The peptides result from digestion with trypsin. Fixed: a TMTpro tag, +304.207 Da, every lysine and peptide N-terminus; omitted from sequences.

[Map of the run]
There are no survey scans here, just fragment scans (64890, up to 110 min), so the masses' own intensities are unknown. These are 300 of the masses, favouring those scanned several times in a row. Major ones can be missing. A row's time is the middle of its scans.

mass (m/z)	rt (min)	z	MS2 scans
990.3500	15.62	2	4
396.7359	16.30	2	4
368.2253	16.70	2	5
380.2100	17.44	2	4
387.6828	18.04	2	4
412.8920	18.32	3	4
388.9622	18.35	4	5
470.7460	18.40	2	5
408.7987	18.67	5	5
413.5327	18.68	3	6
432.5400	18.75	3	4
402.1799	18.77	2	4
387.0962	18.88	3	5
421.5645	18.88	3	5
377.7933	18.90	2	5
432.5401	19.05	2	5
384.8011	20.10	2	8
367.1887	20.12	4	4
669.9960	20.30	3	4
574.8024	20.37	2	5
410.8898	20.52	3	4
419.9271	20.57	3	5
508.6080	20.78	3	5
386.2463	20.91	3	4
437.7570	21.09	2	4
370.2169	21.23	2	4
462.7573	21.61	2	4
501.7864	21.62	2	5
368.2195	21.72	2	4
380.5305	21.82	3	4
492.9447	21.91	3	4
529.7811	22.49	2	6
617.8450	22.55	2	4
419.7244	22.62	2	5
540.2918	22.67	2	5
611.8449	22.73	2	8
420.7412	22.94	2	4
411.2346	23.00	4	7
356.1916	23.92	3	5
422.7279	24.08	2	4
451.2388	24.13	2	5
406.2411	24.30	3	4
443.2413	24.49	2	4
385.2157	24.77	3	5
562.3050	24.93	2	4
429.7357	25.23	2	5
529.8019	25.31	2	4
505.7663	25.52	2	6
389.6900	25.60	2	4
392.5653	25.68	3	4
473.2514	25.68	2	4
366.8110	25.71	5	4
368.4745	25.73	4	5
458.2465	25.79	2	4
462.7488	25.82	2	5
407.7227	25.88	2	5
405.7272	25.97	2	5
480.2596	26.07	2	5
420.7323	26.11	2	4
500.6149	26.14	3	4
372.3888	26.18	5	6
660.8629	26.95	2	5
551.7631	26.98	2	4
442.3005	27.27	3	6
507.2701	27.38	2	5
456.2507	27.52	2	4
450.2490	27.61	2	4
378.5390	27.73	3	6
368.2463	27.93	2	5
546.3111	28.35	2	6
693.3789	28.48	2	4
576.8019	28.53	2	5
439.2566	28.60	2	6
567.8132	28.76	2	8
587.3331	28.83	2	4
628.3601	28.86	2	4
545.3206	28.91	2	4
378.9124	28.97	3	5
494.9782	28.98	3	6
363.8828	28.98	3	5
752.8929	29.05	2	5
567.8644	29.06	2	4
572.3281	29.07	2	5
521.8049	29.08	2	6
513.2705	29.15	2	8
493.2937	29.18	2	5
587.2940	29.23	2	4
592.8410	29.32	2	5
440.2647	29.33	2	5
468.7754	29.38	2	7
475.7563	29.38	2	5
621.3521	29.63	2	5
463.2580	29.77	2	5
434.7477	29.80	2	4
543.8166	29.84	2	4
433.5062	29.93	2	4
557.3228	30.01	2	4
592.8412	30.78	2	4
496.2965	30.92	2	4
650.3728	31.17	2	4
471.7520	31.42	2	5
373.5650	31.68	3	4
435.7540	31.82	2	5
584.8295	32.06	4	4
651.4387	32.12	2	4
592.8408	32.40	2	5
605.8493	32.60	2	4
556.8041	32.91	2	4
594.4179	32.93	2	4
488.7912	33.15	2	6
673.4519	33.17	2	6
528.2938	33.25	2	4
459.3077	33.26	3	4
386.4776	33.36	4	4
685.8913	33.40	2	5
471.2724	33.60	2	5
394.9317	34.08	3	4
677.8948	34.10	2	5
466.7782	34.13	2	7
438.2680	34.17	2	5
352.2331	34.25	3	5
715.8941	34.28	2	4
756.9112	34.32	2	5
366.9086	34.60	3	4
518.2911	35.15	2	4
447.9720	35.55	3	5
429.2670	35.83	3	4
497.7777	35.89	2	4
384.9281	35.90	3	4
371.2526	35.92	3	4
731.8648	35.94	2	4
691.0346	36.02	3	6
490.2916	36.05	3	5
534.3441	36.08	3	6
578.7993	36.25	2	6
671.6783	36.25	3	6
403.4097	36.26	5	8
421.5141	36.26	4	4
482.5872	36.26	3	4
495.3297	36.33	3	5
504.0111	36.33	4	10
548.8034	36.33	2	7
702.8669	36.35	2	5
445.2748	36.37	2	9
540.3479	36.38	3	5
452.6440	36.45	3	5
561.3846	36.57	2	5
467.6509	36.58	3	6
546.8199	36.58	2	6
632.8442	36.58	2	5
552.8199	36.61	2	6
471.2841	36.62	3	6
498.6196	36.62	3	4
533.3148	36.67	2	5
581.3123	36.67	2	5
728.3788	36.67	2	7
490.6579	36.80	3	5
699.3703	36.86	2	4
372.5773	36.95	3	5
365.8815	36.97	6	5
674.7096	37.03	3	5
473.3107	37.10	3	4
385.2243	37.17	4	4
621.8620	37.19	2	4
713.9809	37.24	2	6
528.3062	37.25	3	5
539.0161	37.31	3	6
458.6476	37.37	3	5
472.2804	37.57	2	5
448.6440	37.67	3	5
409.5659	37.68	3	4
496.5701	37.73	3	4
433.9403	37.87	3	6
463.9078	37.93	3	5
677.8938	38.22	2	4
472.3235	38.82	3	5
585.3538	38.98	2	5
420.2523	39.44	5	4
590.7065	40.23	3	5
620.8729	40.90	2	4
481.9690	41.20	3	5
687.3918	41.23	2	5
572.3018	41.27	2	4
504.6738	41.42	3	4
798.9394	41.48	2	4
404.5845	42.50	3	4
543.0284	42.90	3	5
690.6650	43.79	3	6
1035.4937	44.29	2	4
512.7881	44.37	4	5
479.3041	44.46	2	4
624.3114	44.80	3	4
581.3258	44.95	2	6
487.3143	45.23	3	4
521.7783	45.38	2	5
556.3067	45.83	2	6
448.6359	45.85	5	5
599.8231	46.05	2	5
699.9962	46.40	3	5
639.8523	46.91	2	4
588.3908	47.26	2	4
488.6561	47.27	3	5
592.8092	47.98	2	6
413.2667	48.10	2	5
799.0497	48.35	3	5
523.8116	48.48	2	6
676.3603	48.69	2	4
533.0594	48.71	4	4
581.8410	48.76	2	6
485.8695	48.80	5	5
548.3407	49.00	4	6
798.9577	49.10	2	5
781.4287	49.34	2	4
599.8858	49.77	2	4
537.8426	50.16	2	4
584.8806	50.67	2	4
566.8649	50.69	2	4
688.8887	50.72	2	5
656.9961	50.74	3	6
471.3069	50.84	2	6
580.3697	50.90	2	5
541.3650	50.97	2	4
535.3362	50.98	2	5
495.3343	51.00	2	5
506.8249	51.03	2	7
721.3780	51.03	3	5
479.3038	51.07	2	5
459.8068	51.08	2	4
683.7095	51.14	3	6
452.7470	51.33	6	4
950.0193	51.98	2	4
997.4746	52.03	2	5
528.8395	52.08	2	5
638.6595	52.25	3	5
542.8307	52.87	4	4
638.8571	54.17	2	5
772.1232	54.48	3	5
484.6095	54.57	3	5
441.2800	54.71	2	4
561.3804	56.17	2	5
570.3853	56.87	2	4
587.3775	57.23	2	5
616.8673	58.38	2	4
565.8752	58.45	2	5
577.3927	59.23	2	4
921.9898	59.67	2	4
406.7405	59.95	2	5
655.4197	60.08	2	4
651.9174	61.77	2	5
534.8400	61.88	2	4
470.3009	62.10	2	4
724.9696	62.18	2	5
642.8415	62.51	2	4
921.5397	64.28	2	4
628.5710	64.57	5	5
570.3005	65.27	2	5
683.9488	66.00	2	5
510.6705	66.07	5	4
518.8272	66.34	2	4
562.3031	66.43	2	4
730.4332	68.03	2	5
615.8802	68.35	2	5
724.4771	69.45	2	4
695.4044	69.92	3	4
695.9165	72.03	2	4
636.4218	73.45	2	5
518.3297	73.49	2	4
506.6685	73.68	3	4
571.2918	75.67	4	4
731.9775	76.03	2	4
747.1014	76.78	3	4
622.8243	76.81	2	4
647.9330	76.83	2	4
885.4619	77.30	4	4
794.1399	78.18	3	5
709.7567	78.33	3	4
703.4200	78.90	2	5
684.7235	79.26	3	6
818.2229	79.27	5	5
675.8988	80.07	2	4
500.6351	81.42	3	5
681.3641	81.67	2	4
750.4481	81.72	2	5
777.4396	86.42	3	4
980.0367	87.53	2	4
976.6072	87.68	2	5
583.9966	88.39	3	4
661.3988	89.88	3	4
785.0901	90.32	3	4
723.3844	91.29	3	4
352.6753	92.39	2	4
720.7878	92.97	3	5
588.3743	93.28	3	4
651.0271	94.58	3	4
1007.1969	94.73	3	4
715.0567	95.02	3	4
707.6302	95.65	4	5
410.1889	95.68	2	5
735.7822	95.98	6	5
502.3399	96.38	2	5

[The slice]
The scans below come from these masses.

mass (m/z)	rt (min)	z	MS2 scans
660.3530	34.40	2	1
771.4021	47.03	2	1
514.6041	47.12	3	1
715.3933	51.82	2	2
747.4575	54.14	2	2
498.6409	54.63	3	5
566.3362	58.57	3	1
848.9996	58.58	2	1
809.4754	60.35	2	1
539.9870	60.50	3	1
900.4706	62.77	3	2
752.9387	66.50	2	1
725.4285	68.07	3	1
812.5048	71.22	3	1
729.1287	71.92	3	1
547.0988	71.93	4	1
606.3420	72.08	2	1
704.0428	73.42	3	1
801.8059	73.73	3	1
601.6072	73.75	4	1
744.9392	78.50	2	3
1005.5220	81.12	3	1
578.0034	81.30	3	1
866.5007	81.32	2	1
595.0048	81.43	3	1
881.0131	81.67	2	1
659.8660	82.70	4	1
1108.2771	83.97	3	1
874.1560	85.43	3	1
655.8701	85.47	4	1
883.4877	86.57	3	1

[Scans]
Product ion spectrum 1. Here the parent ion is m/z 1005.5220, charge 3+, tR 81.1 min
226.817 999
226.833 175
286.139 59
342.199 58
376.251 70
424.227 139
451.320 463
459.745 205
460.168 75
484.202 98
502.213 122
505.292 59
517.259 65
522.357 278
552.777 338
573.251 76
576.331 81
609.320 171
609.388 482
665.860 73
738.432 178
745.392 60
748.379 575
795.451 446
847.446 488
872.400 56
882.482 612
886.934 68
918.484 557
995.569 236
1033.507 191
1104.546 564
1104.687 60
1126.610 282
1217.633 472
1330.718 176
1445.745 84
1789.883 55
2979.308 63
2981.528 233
Match: AEAGDVAN(deam)AILDGTDAVMLSGESAK
Estimated probability: 0.99
Matched peaks: 286.14: internal DVA | 342.20: internal ILD | 376.25: b1 | 451.32: y1 | 505.29: b2 | 522.36: y2 | 576.33: b3 | 609.39: y3 | 738.43: y4 | 748.38: b5 | 795.45: y5 | 847.45: b6 | 882.48: y6 | 918.48: b7 | 995.57: y7 | 1033.51: b8 | 1104.55: b9 | 1126.61: y8 | 1217.63: b10 | 1330.72: b11 | 1445.75: b12 | 1789.88: b16

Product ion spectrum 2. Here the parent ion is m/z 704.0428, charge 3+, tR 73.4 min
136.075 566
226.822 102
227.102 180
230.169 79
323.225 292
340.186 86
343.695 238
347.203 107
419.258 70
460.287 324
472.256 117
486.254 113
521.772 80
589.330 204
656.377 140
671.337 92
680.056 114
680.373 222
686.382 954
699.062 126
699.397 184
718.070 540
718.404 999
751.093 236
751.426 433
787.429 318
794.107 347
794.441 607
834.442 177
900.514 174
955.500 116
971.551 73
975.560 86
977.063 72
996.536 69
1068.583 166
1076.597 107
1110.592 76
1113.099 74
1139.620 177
Match: FNNPGHALNVLQYYR
Estimated probability: 0.90
Matched peaks: 136.08: Y immonium | 486.25: b6++ | 521.77: b7++ | 680.37: b3 | 834.44: b5 | 955.50: y7 | 1068.58: y8 | 1139.62: y9

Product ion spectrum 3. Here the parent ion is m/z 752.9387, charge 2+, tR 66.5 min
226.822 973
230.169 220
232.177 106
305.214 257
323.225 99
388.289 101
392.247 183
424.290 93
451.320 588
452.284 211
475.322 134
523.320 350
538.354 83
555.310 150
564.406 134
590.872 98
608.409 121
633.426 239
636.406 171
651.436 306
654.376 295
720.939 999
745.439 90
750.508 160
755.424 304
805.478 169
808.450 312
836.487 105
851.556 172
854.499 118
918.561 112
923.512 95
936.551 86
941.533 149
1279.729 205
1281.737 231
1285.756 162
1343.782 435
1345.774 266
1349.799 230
Match: FAIGDM(ox)VK
Estimated probability: 0.99
Matched peaks: 305.21: intact tag | 424.29: a1 | 451.32: y1 | 452.28: b1 | 523.32: b2 | 608.41: a3 | 633.43: y3-CH4SO | 636.41: b3 | 720.94: precursor-CH4SO++ | 805.48: y5-CH4SO | 808.45: b5 | 918.56: y6-CH4SO
Further peaks fit a co-eluting peptide: SYVTVSLK, 2+, precursor 752.96. Ions: 555.31: b2 | 564.41: y2 | 651.44: y3 | 654.38: b3 | 750.51: y4 | 755.42: b4 | 851.56: y5 | 854.50: b5 | 941.53: b6

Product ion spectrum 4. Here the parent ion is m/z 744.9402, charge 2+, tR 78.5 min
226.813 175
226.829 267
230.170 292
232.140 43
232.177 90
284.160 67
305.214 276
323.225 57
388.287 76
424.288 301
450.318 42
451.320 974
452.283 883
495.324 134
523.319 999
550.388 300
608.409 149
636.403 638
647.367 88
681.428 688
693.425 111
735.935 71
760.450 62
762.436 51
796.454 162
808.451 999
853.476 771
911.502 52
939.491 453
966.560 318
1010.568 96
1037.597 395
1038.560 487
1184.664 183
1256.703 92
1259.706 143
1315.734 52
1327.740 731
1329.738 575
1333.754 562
Against scan 3, the neutral mass is about 16.00 Da lighter. The peaks in common include scan 3's b1, b2, b3, b5 and y1.
Match: FAIGDMVK
Estimated probability: 0.99
Matched peaks: 305.21: intact tag | 424.29: a1 | 451.32: y1 | 452.28: b1 | 495.32: a2 | 523.32: b2 | 550.39: y2 | 608.41: a3 | 636.40: b3 | 681.43: y3 | 693.43: b4 | 735.94: precursor-H2O++ | 796.45: y4 | 808.45: b5 | 853.48: y5 | 911.50: a6 | 939.49: b6 | 966.56: y6 | 1010.57: a7 | 1037.60: y7 | 1038.56: b7

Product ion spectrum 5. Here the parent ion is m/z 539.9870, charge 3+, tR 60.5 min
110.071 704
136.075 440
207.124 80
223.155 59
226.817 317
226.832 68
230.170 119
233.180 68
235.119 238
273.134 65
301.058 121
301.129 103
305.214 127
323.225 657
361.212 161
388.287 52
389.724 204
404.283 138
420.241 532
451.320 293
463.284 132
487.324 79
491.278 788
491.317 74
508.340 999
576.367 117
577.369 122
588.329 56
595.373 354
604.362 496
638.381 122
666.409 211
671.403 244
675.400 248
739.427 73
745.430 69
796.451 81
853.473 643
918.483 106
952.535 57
Match: VSFTGGVASGK
Estimated probability: 0.99
Matched peaks: 305.21: intact tag | 404.28: b1 | 451.32: y1 | 491.32: b2 | 508.34: y2 | 595.37: y3 | 638.38: b3 | 666.41: y4 | 739.43: b4 | 796.45: b5 | 853.47: b6 | 952.54: b7

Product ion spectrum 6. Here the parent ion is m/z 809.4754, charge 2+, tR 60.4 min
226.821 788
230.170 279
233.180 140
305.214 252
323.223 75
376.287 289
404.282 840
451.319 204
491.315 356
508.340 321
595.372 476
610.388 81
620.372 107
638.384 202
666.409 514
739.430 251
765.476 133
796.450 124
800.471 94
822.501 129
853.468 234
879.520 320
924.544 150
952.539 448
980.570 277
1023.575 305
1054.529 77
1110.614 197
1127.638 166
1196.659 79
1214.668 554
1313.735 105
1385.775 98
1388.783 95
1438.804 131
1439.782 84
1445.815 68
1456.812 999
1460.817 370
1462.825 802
Same neutral mass as scan 5, at another charge and at about the same time. Recurring here: scan 5's b4, b5, b6, b7, y1, y2, y3 and y4.
Match: VSFTGGVASGK
Estimated probability: 0.99
Matched peaks: 305.21: intact tag | 376.29: a1 | 404.28: b1 | 451.32: y1 | 491.32: b2 | 508.34: y2 | 595.37: y3 | 610.39: a3 | 620.37: b3-H2O | 638.38: b3 | 666.41: y4 | 739.43: b4 | 765.48: y5 | 796.45: b5 | 800.47: precursor-H2O++ | 822.50: y6 | 853.47: b6 | 879.52: y7 | 924.54: a7 | 952.54: b7 | 980.57: y8 | 1023.58: b8 | 1110.61: b9 | 1127.64: y9 | 1196.66: y10-H2O | 1214.67: y10

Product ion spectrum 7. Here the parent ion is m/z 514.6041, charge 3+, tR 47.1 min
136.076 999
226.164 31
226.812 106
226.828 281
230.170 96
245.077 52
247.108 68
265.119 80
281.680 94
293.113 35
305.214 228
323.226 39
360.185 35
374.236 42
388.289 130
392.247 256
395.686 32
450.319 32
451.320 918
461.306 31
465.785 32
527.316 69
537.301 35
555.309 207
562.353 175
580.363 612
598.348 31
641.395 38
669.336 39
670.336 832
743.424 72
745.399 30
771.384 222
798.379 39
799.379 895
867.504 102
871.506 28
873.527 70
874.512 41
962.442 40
Match: SYDEYEK
Estimated probability: 0.99
Matched peaks: 136.08: Y immonium | 226.16: y1++ | 245.08: internal DE | 265.12: internal EY-CO | 281.68: y2-H2O++ | 293.11: internal EY | 305.21: intact tag | 392.25: b1 | 451.32: y1 | 527.32: a2 | 537.30: b2-H2O | 555.31: b2 | 562.35: y2-H2O | 580.36: y2 | 670.34: b3 | 743.42: y3 | 771.38: a4 | 799.38: b4 | 962.44: b5

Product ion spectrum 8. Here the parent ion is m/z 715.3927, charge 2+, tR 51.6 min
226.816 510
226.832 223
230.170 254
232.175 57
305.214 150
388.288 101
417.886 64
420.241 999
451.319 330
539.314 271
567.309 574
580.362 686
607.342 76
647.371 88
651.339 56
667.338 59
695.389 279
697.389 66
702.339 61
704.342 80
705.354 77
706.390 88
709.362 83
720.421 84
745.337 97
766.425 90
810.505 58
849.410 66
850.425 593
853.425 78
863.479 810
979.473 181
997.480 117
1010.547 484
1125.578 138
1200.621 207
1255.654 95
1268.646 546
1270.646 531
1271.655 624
Match: DFPADEK
Estimated probability: 0.99
Matched peaks: 305.21: intact tag | 420.24: b1 | 451.32: y1 | 539.31: a2 | 567.31: b2 | 580.36: y2 | 695.39: y3 | 706.39: precursor-H2O++ | 766.43: y4 | 850.43: b5 | 863.48: y5 | 979.47: b6 | 1010.55: y6

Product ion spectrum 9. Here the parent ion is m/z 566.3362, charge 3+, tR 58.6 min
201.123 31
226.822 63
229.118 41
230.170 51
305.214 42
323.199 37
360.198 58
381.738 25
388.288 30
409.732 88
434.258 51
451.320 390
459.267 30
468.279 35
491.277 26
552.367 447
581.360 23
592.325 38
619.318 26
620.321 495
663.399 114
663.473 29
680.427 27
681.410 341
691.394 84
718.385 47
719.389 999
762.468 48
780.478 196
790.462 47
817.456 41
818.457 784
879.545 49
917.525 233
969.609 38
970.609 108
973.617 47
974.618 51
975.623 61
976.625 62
Match: EGEVVVVETK
Estimated probability: 0.99
Matched peaks: 201.12: internal EV-CO | 229.12: internal EV | 305.21: intact tag | 381.74: y4-H2O++ | 434.26: b1 | 451.32: y1 | 491.28: b2 | 552.37: y2 | 592.33: a3 | 620.32: b3 | 663.40: y3-H2O | 681.41: y3 | 691.39: a4 | 719.39: b4 | 762.47: y4-H2O | 780.48: y4 | 790.46: a5 | 818.46: b5 | 879.55: y5 | 917.53: b6

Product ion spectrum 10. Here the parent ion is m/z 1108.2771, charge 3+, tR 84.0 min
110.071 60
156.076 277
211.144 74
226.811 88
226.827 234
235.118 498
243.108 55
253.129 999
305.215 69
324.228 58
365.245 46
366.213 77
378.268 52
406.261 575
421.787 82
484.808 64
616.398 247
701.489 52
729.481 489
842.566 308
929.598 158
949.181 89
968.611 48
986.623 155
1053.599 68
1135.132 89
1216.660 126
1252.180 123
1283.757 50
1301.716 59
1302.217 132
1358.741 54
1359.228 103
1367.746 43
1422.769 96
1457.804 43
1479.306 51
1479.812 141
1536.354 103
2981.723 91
Match: unidentified

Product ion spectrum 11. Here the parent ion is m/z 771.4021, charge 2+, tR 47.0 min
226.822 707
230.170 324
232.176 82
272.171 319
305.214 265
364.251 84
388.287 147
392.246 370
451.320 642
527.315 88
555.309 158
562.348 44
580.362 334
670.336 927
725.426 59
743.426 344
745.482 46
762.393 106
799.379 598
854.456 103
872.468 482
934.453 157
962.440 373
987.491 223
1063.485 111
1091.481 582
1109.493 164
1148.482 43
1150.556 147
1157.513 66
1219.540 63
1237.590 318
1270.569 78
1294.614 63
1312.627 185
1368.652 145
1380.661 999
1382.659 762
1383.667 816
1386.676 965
The same neutral mass as scan 7, in a different charge state and at about the same time. Shared peaks include that scan's b1, b2, b3, b4, b5, y1, y2 and y3.
Match: SYDEYEK
Estimated probability: 0.99
Matched peaks: 305.21: intact tag | 364.25: a1 | 392.25: b1 | 451.32: y1 | 527.32: a2 | 555.31: b2 | 562.35: y2-H2O | 580.36: y2 | 670.34: b3 | 743.43: y3 | 762.39: precursor-H2O++ | 799.38: b4 | 854.46: y4-H2O | 872.47: y4 | 934.45: a5 | 962.44: b5 | 987.49: y5 | 1063.49: a6 | 1091.48: b6 | 1150.56: y6

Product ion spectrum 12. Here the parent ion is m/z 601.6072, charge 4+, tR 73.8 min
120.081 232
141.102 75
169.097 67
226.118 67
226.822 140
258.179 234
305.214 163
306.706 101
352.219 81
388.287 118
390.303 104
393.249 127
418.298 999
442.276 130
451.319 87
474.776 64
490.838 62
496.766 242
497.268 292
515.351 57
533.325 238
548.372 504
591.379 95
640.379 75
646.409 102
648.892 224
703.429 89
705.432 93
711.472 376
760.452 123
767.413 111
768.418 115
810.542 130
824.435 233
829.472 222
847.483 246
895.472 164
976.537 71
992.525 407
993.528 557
Match: IDLGGSFIDNSKPK
Estimated probability: 0.99
Matched peaks: 120.08: F immonium | 305.21: intact tag | 390.30: a1 | 418.30: b1 | 451.32: y1 | 490.84: y3++ | 533.33: b2 | 548.37: y2 | 591.38: y5++ | 640.38: y6-NH3++ | 646.41: b3 | 648.89: y6++ | 703.43: b4 | 705.43: y7++ | 760.45: b5 | 829.47: b6-H2O | 847.48: b6 | 976.54: b7-H2O
Further peaks fit a co-eluting peptide: LPPVVPAGPNNPLGR, 3+, precursor 601.36. Ions: 442.28: y4 | 515.35: b2 | 711.47: b4 | 767.41: y7 | 810.54: b5 | 824.44: y8 | 895.47: y9 | 992.53: y10

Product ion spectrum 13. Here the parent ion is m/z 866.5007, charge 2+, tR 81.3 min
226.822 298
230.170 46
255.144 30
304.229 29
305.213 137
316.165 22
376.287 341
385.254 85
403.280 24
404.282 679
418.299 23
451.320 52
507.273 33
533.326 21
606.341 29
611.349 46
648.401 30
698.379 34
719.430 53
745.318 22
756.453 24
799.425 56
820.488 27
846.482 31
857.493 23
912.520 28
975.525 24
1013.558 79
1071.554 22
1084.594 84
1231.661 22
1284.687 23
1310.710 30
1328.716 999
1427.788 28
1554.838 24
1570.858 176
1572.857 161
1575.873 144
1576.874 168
Match: VPFATITSPELPR
Estimated probability: 0.99
Matched peaks: 255.14: y2-NH3 | 305.21: intact tag | 316.17: internal PFA | 376.29: a1 | 385.25: y3 | 404.28: b1 | 611.35: y5 | 648.40: b3 | 698.38: y6 | 719.43: b4 | 799.43: y7 | 820.49: b5 | 857.49: precursor-H2O++ | 912.52: y8 | 1013.56: y9 | 1084.59: y10 | 1231.66: y11 | 1310.71: y12-H2O | 1328.72: y12

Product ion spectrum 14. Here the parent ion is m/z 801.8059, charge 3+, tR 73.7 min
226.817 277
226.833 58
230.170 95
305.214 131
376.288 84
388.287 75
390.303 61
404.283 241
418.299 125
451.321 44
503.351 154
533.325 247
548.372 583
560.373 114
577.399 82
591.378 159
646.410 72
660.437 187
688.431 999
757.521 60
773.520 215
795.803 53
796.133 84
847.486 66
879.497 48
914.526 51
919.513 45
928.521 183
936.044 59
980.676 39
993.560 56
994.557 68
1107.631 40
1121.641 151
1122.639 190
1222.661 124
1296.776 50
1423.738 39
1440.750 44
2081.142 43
Same neutral mass as scan 12, at another charge and at about the same time. Recurring here: that scan's b1, b2, b3, b6, y1, y2 and y5++.
Match: IDLGGSFIDNSKPK
Estimated probability: 0.99
Matched peaks: 305.21: intact tag | 390.30: a1 | 418.30: b1 | 451.32: y1 | 533.33: b2 | 548.37: y2 | 591.38: y5++ | 646.41: b3 | 795.80: precursor-H2O+++ | 796.13: precursor-NH3+++ | 847.49: b6 | 879.50: y11++ | 919.51: b12-H2O++ | 928.52: b12++ | 936.04: y12++ | 980.68: y3 | 993.56: y13++ | 994.56: b7 | 1107.63: b8 | 1222.66: b9 | 1296.78: y6 | 1423.74: b11

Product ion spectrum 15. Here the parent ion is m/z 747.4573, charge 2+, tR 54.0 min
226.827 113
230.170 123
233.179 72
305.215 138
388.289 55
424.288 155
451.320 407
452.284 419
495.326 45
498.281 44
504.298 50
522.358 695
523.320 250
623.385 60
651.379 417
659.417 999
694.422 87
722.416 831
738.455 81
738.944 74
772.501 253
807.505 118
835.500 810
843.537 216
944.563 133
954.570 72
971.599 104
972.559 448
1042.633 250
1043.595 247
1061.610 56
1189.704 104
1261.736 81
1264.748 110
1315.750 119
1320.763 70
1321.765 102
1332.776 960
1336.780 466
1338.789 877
Match: FAQAIHAK
Estimated probability: 0.99
Matched peaks: 305.22: intact tag | 424.29: a1 | 451.32: y1 | 452.28: b1 | 495.33: a2 | 522.36: y2 | 523.32: b2 | 623.39: a3 | 651.38: b3 | 659.42: y3 | 694.42: a4 | 722.42: b4 | 738.46: precursor-H2O++ | 738.94: precursor-NH3++ | 772.50: y4 | 807.51: a5 | 835.50: b5 | 843.54: y5 | 944.56: a6 | 954.57: y6-NH3 | 971.60: y6 | 972.56: b6 | 1042.63: y7 | 1043.60: b7

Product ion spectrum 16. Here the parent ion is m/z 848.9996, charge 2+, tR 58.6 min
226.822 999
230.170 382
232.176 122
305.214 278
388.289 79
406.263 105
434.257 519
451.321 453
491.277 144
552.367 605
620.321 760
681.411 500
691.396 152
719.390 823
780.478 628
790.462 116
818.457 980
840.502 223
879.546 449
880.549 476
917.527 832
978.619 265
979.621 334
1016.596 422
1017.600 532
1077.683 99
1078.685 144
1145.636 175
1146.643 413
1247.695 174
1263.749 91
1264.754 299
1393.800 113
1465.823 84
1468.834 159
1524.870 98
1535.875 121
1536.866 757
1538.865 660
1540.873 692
Same neutral mass as scan 9, in a different charge state and at about the same time. Shared peaks include scan 9's b4, b5, b6, y1, y2, y3, y4 and y5.
Match: EGEVVVVETK
Estimated probability: 0.99
Matched peaks: 305.21: intact tag | 406.26: a1 | 434.26: b1 | 451.32: y1 | 491.28: b2 | 552.37: y2 | 620.32: b3 | 681.41: y3 | 691.40: a4 | 719.39: b4 | 780.48: y4 | 790.46: a5 | 818.46: b5 | 879.55: y5 | 880.55: y5 iso1 | 917.53: b6 | 978.62: y6 | 1016.60: b7 | 1017.60: b7 iso1 | 1077.68: y7 | 1145.64: b8 | 1263.75: y9

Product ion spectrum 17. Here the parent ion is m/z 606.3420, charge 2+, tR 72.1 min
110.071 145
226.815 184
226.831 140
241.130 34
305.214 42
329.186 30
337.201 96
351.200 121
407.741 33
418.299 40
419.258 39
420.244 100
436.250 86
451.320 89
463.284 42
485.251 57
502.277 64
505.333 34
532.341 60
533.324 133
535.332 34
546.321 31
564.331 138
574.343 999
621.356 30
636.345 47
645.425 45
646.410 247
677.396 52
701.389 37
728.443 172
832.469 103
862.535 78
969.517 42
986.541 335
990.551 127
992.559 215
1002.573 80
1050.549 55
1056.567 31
Match: DLLPFM(ox)R
Estimated probability: 0.85
Matched peaks: 305.21: intact tag | 420.24: b1 | 502.28: y4-CH4SO | 505.33: a2 | 533.32: b2 | 574.34: precursor-CH4SO++ | 646.41: b3 | 728.44: y6-CH4SO

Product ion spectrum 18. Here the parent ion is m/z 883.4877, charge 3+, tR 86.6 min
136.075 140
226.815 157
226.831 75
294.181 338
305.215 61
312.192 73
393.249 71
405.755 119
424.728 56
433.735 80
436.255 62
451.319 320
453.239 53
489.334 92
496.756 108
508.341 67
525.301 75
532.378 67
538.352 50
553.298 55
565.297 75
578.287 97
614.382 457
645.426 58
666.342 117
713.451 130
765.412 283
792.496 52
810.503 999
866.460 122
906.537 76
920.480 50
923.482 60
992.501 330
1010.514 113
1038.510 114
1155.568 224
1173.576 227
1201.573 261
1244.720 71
Match: METVTGSYPLT(fo)VNIPVYK
Estimated probability: 0.75
Matched peaks: 136.08: Y immonium | 305.22: intact tag | 405.76: y4++ | 436.26: b1 | 451.32: y1 | 553.30: internal PLT(fo)VN | 565.30: b2 | 614.38: y2 | 666.34: b3 | 713.45: y3 | 765.41: b4 | 792.50: y4-H2O | 810.50: y4 | 866.46: b5 | 923.48: b6 | 992.50: b7-H2O | 1010.51: b7 | 1155.57: b8-H2O | 1173.58: b8

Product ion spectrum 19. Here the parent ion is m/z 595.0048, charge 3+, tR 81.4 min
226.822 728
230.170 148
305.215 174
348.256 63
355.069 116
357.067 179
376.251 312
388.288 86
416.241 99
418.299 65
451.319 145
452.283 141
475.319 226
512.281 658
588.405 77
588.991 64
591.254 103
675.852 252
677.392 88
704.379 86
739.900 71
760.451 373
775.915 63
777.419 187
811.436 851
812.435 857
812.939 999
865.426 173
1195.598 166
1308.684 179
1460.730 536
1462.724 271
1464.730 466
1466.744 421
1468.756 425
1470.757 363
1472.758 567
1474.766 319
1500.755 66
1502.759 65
Match: unassigned

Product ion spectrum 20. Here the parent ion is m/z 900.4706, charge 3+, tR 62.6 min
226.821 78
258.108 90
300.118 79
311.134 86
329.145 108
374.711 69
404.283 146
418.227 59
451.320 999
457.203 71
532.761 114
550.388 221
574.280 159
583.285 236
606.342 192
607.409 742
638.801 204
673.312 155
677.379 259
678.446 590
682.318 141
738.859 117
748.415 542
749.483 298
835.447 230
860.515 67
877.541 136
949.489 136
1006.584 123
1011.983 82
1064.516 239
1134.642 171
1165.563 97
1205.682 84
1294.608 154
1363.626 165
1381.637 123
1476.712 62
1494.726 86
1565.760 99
Match: VSDAASNDTESLAGAEQAAGVK
Estimated probability: 0.99
Matched peaks: 258.11: internal EQ | 311.13: internal AEQ-H2O | 329.15: internal AEQ | 404.28: b1 | 451.32: y1 | 550.39: y2 | 606.34: b3 | 607.41: y3 | 677.38: b4 | 678.45: y4 | 748.42: b5 | 749.48: y5 | 835.45: b6 | 860.52: y6-NH3 | 877.54: y6 | 949.49: b7 | 1006.58: y7 | 1064.52: b8 | 1134.64: y9 | 1165.56: b9 | 1205.68: y10 | 1294.61: b10 | 1363.63: b11-H2O | 1381.64: b11 | 1476.71: b12-H2O | 1494.73: b12 | 1565.76: b13

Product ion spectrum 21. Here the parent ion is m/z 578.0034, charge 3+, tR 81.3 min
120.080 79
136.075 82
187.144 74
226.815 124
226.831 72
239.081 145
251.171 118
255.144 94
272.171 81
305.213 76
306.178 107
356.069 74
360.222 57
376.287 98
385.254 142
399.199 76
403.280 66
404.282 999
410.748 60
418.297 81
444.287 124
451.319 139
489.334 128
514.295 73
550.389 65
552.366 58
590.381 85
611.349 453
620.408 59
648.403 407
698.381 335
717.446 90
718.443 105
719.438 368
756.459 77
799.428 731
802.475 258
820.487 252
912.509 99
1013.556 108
Same neutral mass as scan 13, in a different charge state and at about the same time. Recurring here: that scan's b4, b5, y3, y5, y6, y7, y8 and y9.
Match: VPFATITSPELPR
Estimated probability: 0.99
Matched peaks: 120.08: F immonium | 255.14: y2-NH3 | 272.17: y2 | 305.21: intact tag | 306.18: y5++ | 376.29: a1 | 385.25: y3 | 404.28: b1 | 514.30: y4 | 611.35: y5 | 620.41: a3 | 648.40: b3 | 698.38: y6 | 719.44: b4 | 799.43: y7 | 802.48: b5-H2O | 820.49: b5 | 912.51: y8 | 1013.56: y9

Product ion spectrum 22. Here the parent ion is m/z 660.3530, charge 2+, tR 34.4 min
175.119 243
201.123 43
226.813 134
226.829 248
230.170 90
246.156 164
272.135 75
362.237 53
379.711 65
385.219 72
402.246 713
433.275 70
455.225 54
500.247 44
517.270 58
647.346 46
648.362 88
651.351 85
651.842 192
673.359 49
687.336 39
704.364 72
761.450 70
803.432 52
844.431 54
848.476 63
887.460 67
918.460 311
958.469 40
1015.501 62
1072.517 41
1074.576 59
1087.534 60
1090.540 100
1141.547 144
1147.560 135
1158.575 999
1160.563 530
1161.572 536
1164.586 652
Match: GNGNGVDLNR
Estimated probability: 0.99
Matched peaks: 175.12: y1 | 272.14: y2-NH3 | 362.24: b1 | 385.22: y3-NH3 | 402.25: y3 | 500.25: y4-NH3 | 517.27: y4 | 647.35: b4 | 651.35: precursor-H2O++ | 651.84: precursor-NH3++ | 673.36: y6 | 687.34: b5-NH3 | 704.36: b5 | 803.43: b6 | 844.43: y8 | 918.46: b7 | 958.47: y9

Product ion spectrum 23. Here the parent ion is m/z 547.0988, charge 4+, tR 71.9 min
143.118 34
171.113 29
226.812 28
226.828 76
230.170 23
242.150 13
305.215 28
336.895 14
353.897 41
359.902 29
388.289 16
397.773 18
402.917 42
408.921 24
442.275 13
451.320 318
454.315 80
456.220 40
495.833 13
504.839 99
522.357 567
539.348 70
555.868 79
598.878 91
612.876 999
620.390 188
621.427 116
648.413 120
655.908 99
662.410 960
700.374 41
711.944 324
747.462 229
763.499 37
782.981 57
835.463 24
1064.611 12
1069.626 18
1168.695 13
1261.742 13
Match: KGLTSEVVAAVAK
Estimated probability: 0.99
Matched peaks: 143.12: internal GL-CO | 171.11: internal GL | 242.15: internal VAA | 305.22: intact tag | 397.77: b2++ | 451.32: y1 | 454.32: b3++ | 495.83: b4-H2O++ | 504.84: b4++ | 522.36: y2 | 539.35: b5-H2O++ | 612.88: b6++ | 621.43: y3 | 662.41: b7++ | 711.94: b8++ | 747.46: b9++ | 763.50: y5 | 782.98: b10++ | 1261.74: y10-NH3

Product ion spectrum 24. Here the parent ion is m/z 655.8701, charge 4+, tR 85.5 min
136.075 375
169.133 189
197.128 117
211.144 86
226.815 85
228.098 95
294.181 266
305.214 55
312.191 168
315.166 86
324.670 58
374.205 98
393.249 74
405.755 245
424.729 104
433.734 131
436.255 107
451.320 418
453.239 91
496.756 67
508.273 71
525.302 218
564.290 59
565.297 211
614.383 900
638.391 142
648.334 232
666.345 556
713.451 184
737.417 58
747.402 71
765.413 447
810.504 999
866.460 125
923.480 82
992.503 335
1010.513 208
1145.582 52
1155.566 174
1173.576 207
Match: METVTGSYPLTVNIPVYK
Estimated probability: 0.99
Matched peaks: 136.08: Y immonium | 169.13: internal PV-CO | 197.13: internal PV | 211.14: internal PL | 294.18: internal PLT-H2O | 305.21: intact tag | 312.19: internal PLT | 315.17: internal TVN | 374.21: internal YPL | 405.76: y4++ | 436.26: b1 | 451.32: y1 | 525.30: internal PLTVN | 565.30: b2 | 614.38: y2 | 648.33: b3-H2O | 666.35: b3 | 713.45: y3 | 737.42: a4 | 747.40: b4-H2O | 765.41: b4 | 810.50: y4 | 866.46: b5 | 923.48: b6 | 992.50: b7-H2O | 1010.51: b7 | 1145.58: a8 | 1155.57: b8-H2O | 1173.58: b8

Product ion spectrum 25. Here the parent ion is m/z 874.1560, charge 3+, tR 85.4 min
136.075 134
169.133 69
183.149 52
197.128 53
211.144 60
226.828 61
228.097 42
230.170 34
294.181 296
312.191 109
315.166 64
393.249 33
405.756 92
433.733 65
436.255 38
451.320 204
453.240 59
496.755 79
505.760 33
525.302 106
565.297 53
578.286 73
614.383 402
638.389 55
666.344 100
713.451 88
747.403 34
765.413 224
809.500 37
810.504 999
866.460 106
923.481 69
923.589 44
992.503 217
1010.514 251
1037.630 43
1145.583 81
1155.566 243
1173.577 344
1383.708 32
Same neutral mass as scan 24, in a different charge state and at about the same time. Recurring here: that scan's b6, b7, b8, y1, y2, y3, y4 and y4++.
Match: METVTGSYPLTVNIPVYK
Estimated probability: 0.99
Matched peaks: 136.08: Y immonium | 169.13: internal PV-CO | 183.15: internal PL-CO | 197.13: internal PV | 211.14: internal PL | 294.18: internal PLT-H2O | 312.19: internal PLT | 315.17: internal TVN | 405.76: y4++ | 436.26: b1 | 451.32: y1 | 525.30: internal PLTVN | 565.30: b2 | 614.38: y2 | 638.39: internal PLTVNI | 666.34: b3 | 713.45: y3 | 747.40: b4-H2O | 765.41: b4 | 810.50: y4 | 866.46: b5 | 923.48: b6 | 923.59: y5 | 992.50: b7-H2O | 1010.51: b7 | 1037.63: y6 | 1145.58: a8 | 1155.57: b8-H2O | 1173.58: b8 | 1383.71: b10

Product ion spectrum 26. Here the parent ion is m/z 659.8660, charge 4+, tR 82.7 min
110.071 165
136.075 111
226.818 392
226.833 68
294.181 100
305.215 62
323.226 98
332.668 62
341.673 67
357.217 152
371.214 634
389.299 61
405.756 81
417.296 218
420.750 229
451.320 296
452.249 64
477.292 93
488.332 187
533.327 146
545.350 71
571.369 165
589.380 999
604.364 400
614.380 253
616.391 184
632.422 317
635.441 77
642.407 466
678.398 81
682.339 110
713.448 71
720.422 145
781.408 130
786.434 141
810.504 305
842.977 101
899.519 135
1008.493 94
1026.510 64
Compared with scan 24, the neutral mass is about 15.98 Da heavier. The peaks in common include scan 24's y1, y2, y3, y4 and y4++. Moved by the same mass: that scan's b1 to 452.25, b3 to 682.34, b4 to 781.41, b7 to 1026.51.
Match: M(ox)ETVTGSYPLTVNIPVYK
Estimated probability: 0.90
Matched peaks: 136.08: Y immonium | 305.22: intact tag | 405.76: y4++ | 451.32: y1 | 452.25: b1 | 614.38: y2 | 682.34: b3 | 713.45: y3 | 781.41: b4 | 810.50: y4 | 1008.49: b7-H2O | 1026.51: b7

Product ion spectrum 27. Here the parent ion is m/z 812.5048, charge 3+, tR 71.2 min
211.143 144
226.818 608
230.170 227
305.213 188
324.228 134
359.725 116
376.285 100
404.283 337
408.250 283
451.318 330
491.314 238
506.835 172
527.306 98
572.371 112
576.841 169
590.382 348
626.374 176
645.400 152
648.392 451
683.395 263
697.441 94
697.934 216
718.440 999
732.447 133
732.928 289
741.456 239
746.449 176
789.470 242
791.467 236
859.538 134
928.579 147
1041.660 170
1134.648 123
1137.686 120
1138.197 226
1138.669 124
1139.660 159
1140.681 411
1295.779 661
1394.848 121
Match: VSVQPLIVPADKEK
Estimated probability: 0.99
Matched peaks: 211.14: internal PL | 305.21: intact tag | 324.23: internal PLI | 376.29: a1 | 404.28: b1 | 451.32: y1 | 491.31: b2 | 506.84: y3++ | 572.37: b3-H2O | 590.38: b3 | 648.39: y6++ | 697.93: y7++ | 718.44: b4 | 859.54: y10++ | 928.58: b6 | 1041.66: b7 | 1295.78: y6 | 1394.85: y7

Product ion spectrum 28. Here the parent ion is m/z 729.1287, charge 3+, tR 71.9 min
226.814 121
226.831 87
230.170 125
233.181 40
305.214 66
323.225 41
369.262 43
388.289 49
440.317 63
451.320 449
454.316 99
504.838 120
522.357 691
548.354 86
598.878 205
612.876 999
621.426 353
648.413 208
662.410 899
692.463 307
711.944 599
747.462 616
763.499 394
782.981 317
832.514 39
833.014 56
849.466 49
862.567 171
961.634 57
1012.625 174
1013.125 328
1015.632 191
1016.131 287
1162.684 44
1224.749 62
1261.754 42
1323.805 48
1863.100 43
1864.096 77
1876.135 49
The same neutral mass as scan 23, at another charge and at about the same time. Recurring here: scan 23's b7++, b8++, b9++, b10++, y1, y2, y3 and y5.
Match: KGLTSEVVAAVAK
Estimated probability: 0.99
Matched peaks: 305.21: intact tag | 369.26: b1++ | 451.32: y1 | 454.32: b3++ | 504.84: b4++ | 522.36: y2 | 548.35: b5++ | 612.88: b6++ | 621.43: y3 | 662.41: b7++ | 692.46: y4 | 711.94: b8++ | 747.46: b9++ | 763.50: y5 | 782.98: b10++ | 832.51: b11++ | 833.01: b11++ iso1 | 862.57: y6 | 961.63: y7 | 1224.75: b6 | 1323.81: b7

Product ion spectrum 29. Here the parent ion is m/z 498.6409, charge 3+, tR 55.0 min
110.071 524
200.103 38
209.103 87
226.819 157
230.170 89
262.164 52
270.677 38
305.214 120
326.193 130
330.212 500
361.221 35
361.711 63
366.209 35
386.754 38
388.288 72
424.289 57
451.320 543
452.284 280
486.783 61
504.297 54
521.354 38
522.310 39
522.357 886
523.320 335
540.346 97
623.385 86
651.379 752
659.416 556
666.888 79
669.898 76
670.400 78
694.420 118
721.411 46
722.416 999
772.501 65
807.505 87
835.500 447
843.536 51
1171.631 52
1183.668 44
Same neutral mass as scan 15, at another charge. Recurring here: that scan's b3, b4, b5, y1, y2, y3, y4 and y5.
Match: FAQAIHAK
Estimated probability: 0.99
Matched peaks: 110.07: H immonium | 200.10: internal AQ | 209.10: internal HA | 305.21: intact tag | 330.21: y3++ | 386.75: y4++ | 424.29: a1 | 451.32: y1 | 452.28: b1 | 486.78: b6++ | 522.36: y2 | 523.32: b2 | 623.39: a3 | 651.38: b3 | 659.42: y3 | 694.42: a4 | 722.42: b4 | 772.50: y4 | 807.51: a5 | 835.50: b5 | 843.54: y5

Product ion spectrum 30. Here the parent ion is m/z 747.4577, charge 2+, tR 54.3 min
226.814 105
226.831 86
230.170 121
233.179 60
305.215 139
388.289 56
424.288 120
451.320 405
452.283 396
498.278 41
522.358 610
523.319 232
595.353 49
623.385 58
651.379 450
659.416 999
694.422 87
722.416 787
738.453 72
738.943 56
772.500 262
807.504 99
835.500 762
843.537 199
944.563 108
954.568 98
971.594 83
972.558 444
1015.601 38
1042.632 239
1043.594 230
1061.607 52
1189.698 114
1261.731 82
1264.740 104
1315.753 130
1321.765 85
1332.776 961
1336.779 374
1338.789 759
The same neutral mass as scan 29, in a different charge state. Recurring here: that scan's b3, b4, b5, y1, y2, y3, y4 and y5.
Match: FAQAIHAK
Estimated probability: 0.99
Matched peaks: 305.22: intact tag | 424.29: a1 | 451.32: y1 | 452.28: b1 | 522.36: y2 | 523.32: b2 | 623.39: a3 | 651.38: b3 | 659.42: y3 | 694.42: a4 | 722.42: b4 | 738.45: precursor-H2O++ | 738.94: precursor-NH3++ | 772.50: y4 | 807.50: a5 | 835.50: b5 | 843.54: y5 | 944.56: a6 | 954.57: y6-NH3 | 971.59: y6 | 972.56: b6 | 1015.60: a7 | 1042.63: y7 | 1043.59: b7

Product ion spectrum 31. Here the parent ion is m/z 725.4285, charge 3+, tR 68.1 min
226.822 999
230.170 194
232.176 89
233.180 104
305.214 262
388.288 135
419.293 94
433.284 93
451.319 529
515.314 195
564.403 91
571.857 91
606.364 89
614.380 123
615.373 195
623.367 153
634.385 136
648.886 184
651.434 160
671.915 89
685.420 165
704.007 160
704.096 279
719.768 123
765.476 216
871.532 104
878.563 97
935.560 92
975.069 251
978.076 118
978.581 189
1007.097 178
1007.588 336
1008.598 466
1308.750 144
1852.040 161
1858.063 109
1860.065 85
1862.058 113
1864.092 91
Match: KYEISLM(ox)AYK
Estimated probability: 0.99
Matched peaks: 305.21: intact tag | 451.32: y1 | 515.31: b3++ | 571.86: b4++ | 606.36: b5-H2O++ | 614.38: y2 | 615.37: b5++ | 671.92: b6++ | 685.42: y3 | 704.10: precursor-CH4SO+++

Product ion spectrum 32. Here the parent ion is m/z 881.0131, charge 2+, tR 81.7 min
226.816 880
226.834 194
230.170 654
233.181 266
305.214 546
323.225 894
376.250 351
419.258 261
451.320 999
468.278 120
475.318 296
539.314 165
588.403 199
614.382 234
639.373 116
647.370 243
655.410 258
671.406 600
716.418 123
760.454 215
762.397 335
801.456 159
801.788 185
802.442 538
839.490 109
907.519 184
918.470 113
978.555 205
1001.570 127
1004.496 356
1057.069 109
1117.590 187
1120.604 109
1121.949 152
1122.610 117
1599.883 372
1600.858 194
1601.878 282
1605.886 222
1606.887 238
Match: AVIGDFAQGFK
Estimated probability: 0.99
Matched peaks: 305.21: intact tag | 376.25: b1 | 451.32: y1 | 475.32: b2 | 588.40: b3 | 655.41: y3 | 760.45: b5 | 907.52: b6 | 978.56: b7 | 1001.57: y6

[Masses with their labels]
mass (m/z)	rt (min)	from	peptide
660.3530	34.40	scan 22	GNGNGVDLNR
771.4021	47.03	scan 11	SYDEYEK
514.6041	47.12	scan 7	SYDEYEK
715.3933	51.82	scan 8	DFPADEK
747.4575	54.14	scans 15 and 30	FAQAIHAK
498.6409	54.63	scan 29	FAQAIHAK
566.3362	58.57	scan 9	EGEVVVVETK
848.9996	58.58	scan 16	EGEVVVVETK
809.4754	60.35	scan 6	VSFTGGVASGK
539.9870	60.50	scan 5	VSFTGGVASGK
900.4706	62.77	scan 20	VSDAASNDTESLAGAEQAAGVK
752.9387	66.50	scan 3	FAIGDM(ox)VK
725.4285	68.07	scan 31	KYEISLM(ox)AYK
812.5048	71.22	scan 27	VSVQPLIVPADKEK
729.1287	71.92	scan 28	KGLTSEVVAAVAK
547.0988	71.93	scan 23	KGLTSEVVAAVAK
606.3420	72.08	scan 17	DLLPFM(ox)R
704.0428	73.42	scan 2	FNNPGHALNVLQYYR
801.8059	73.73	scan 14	IDLGGSFIDNSKPK
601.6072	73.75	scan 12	IDLGGSFIDNSKPK
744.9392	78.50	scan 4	FAIGDMVK
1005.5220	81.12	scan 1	AEAGDVAN(deam)AILDGTDAVMLSGESAK
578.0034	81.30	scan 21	VPFATITSPELPR
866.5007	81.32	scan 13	VPFATITSPELPR
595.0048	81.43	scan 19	unknown
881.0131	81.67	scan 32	AVIGDFAQGFK
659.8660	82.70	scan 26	M(ox)ETVTGSYPLTVNIPVYK
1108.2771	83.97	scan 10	unknown
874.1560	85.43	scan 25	METVTGSYPLTVNIPVYK
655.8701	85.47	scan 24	METVTGSYPLTVNIPVYK
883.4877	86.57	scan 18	METVTGSYPLT(fo)VNIPVYK (uncertain)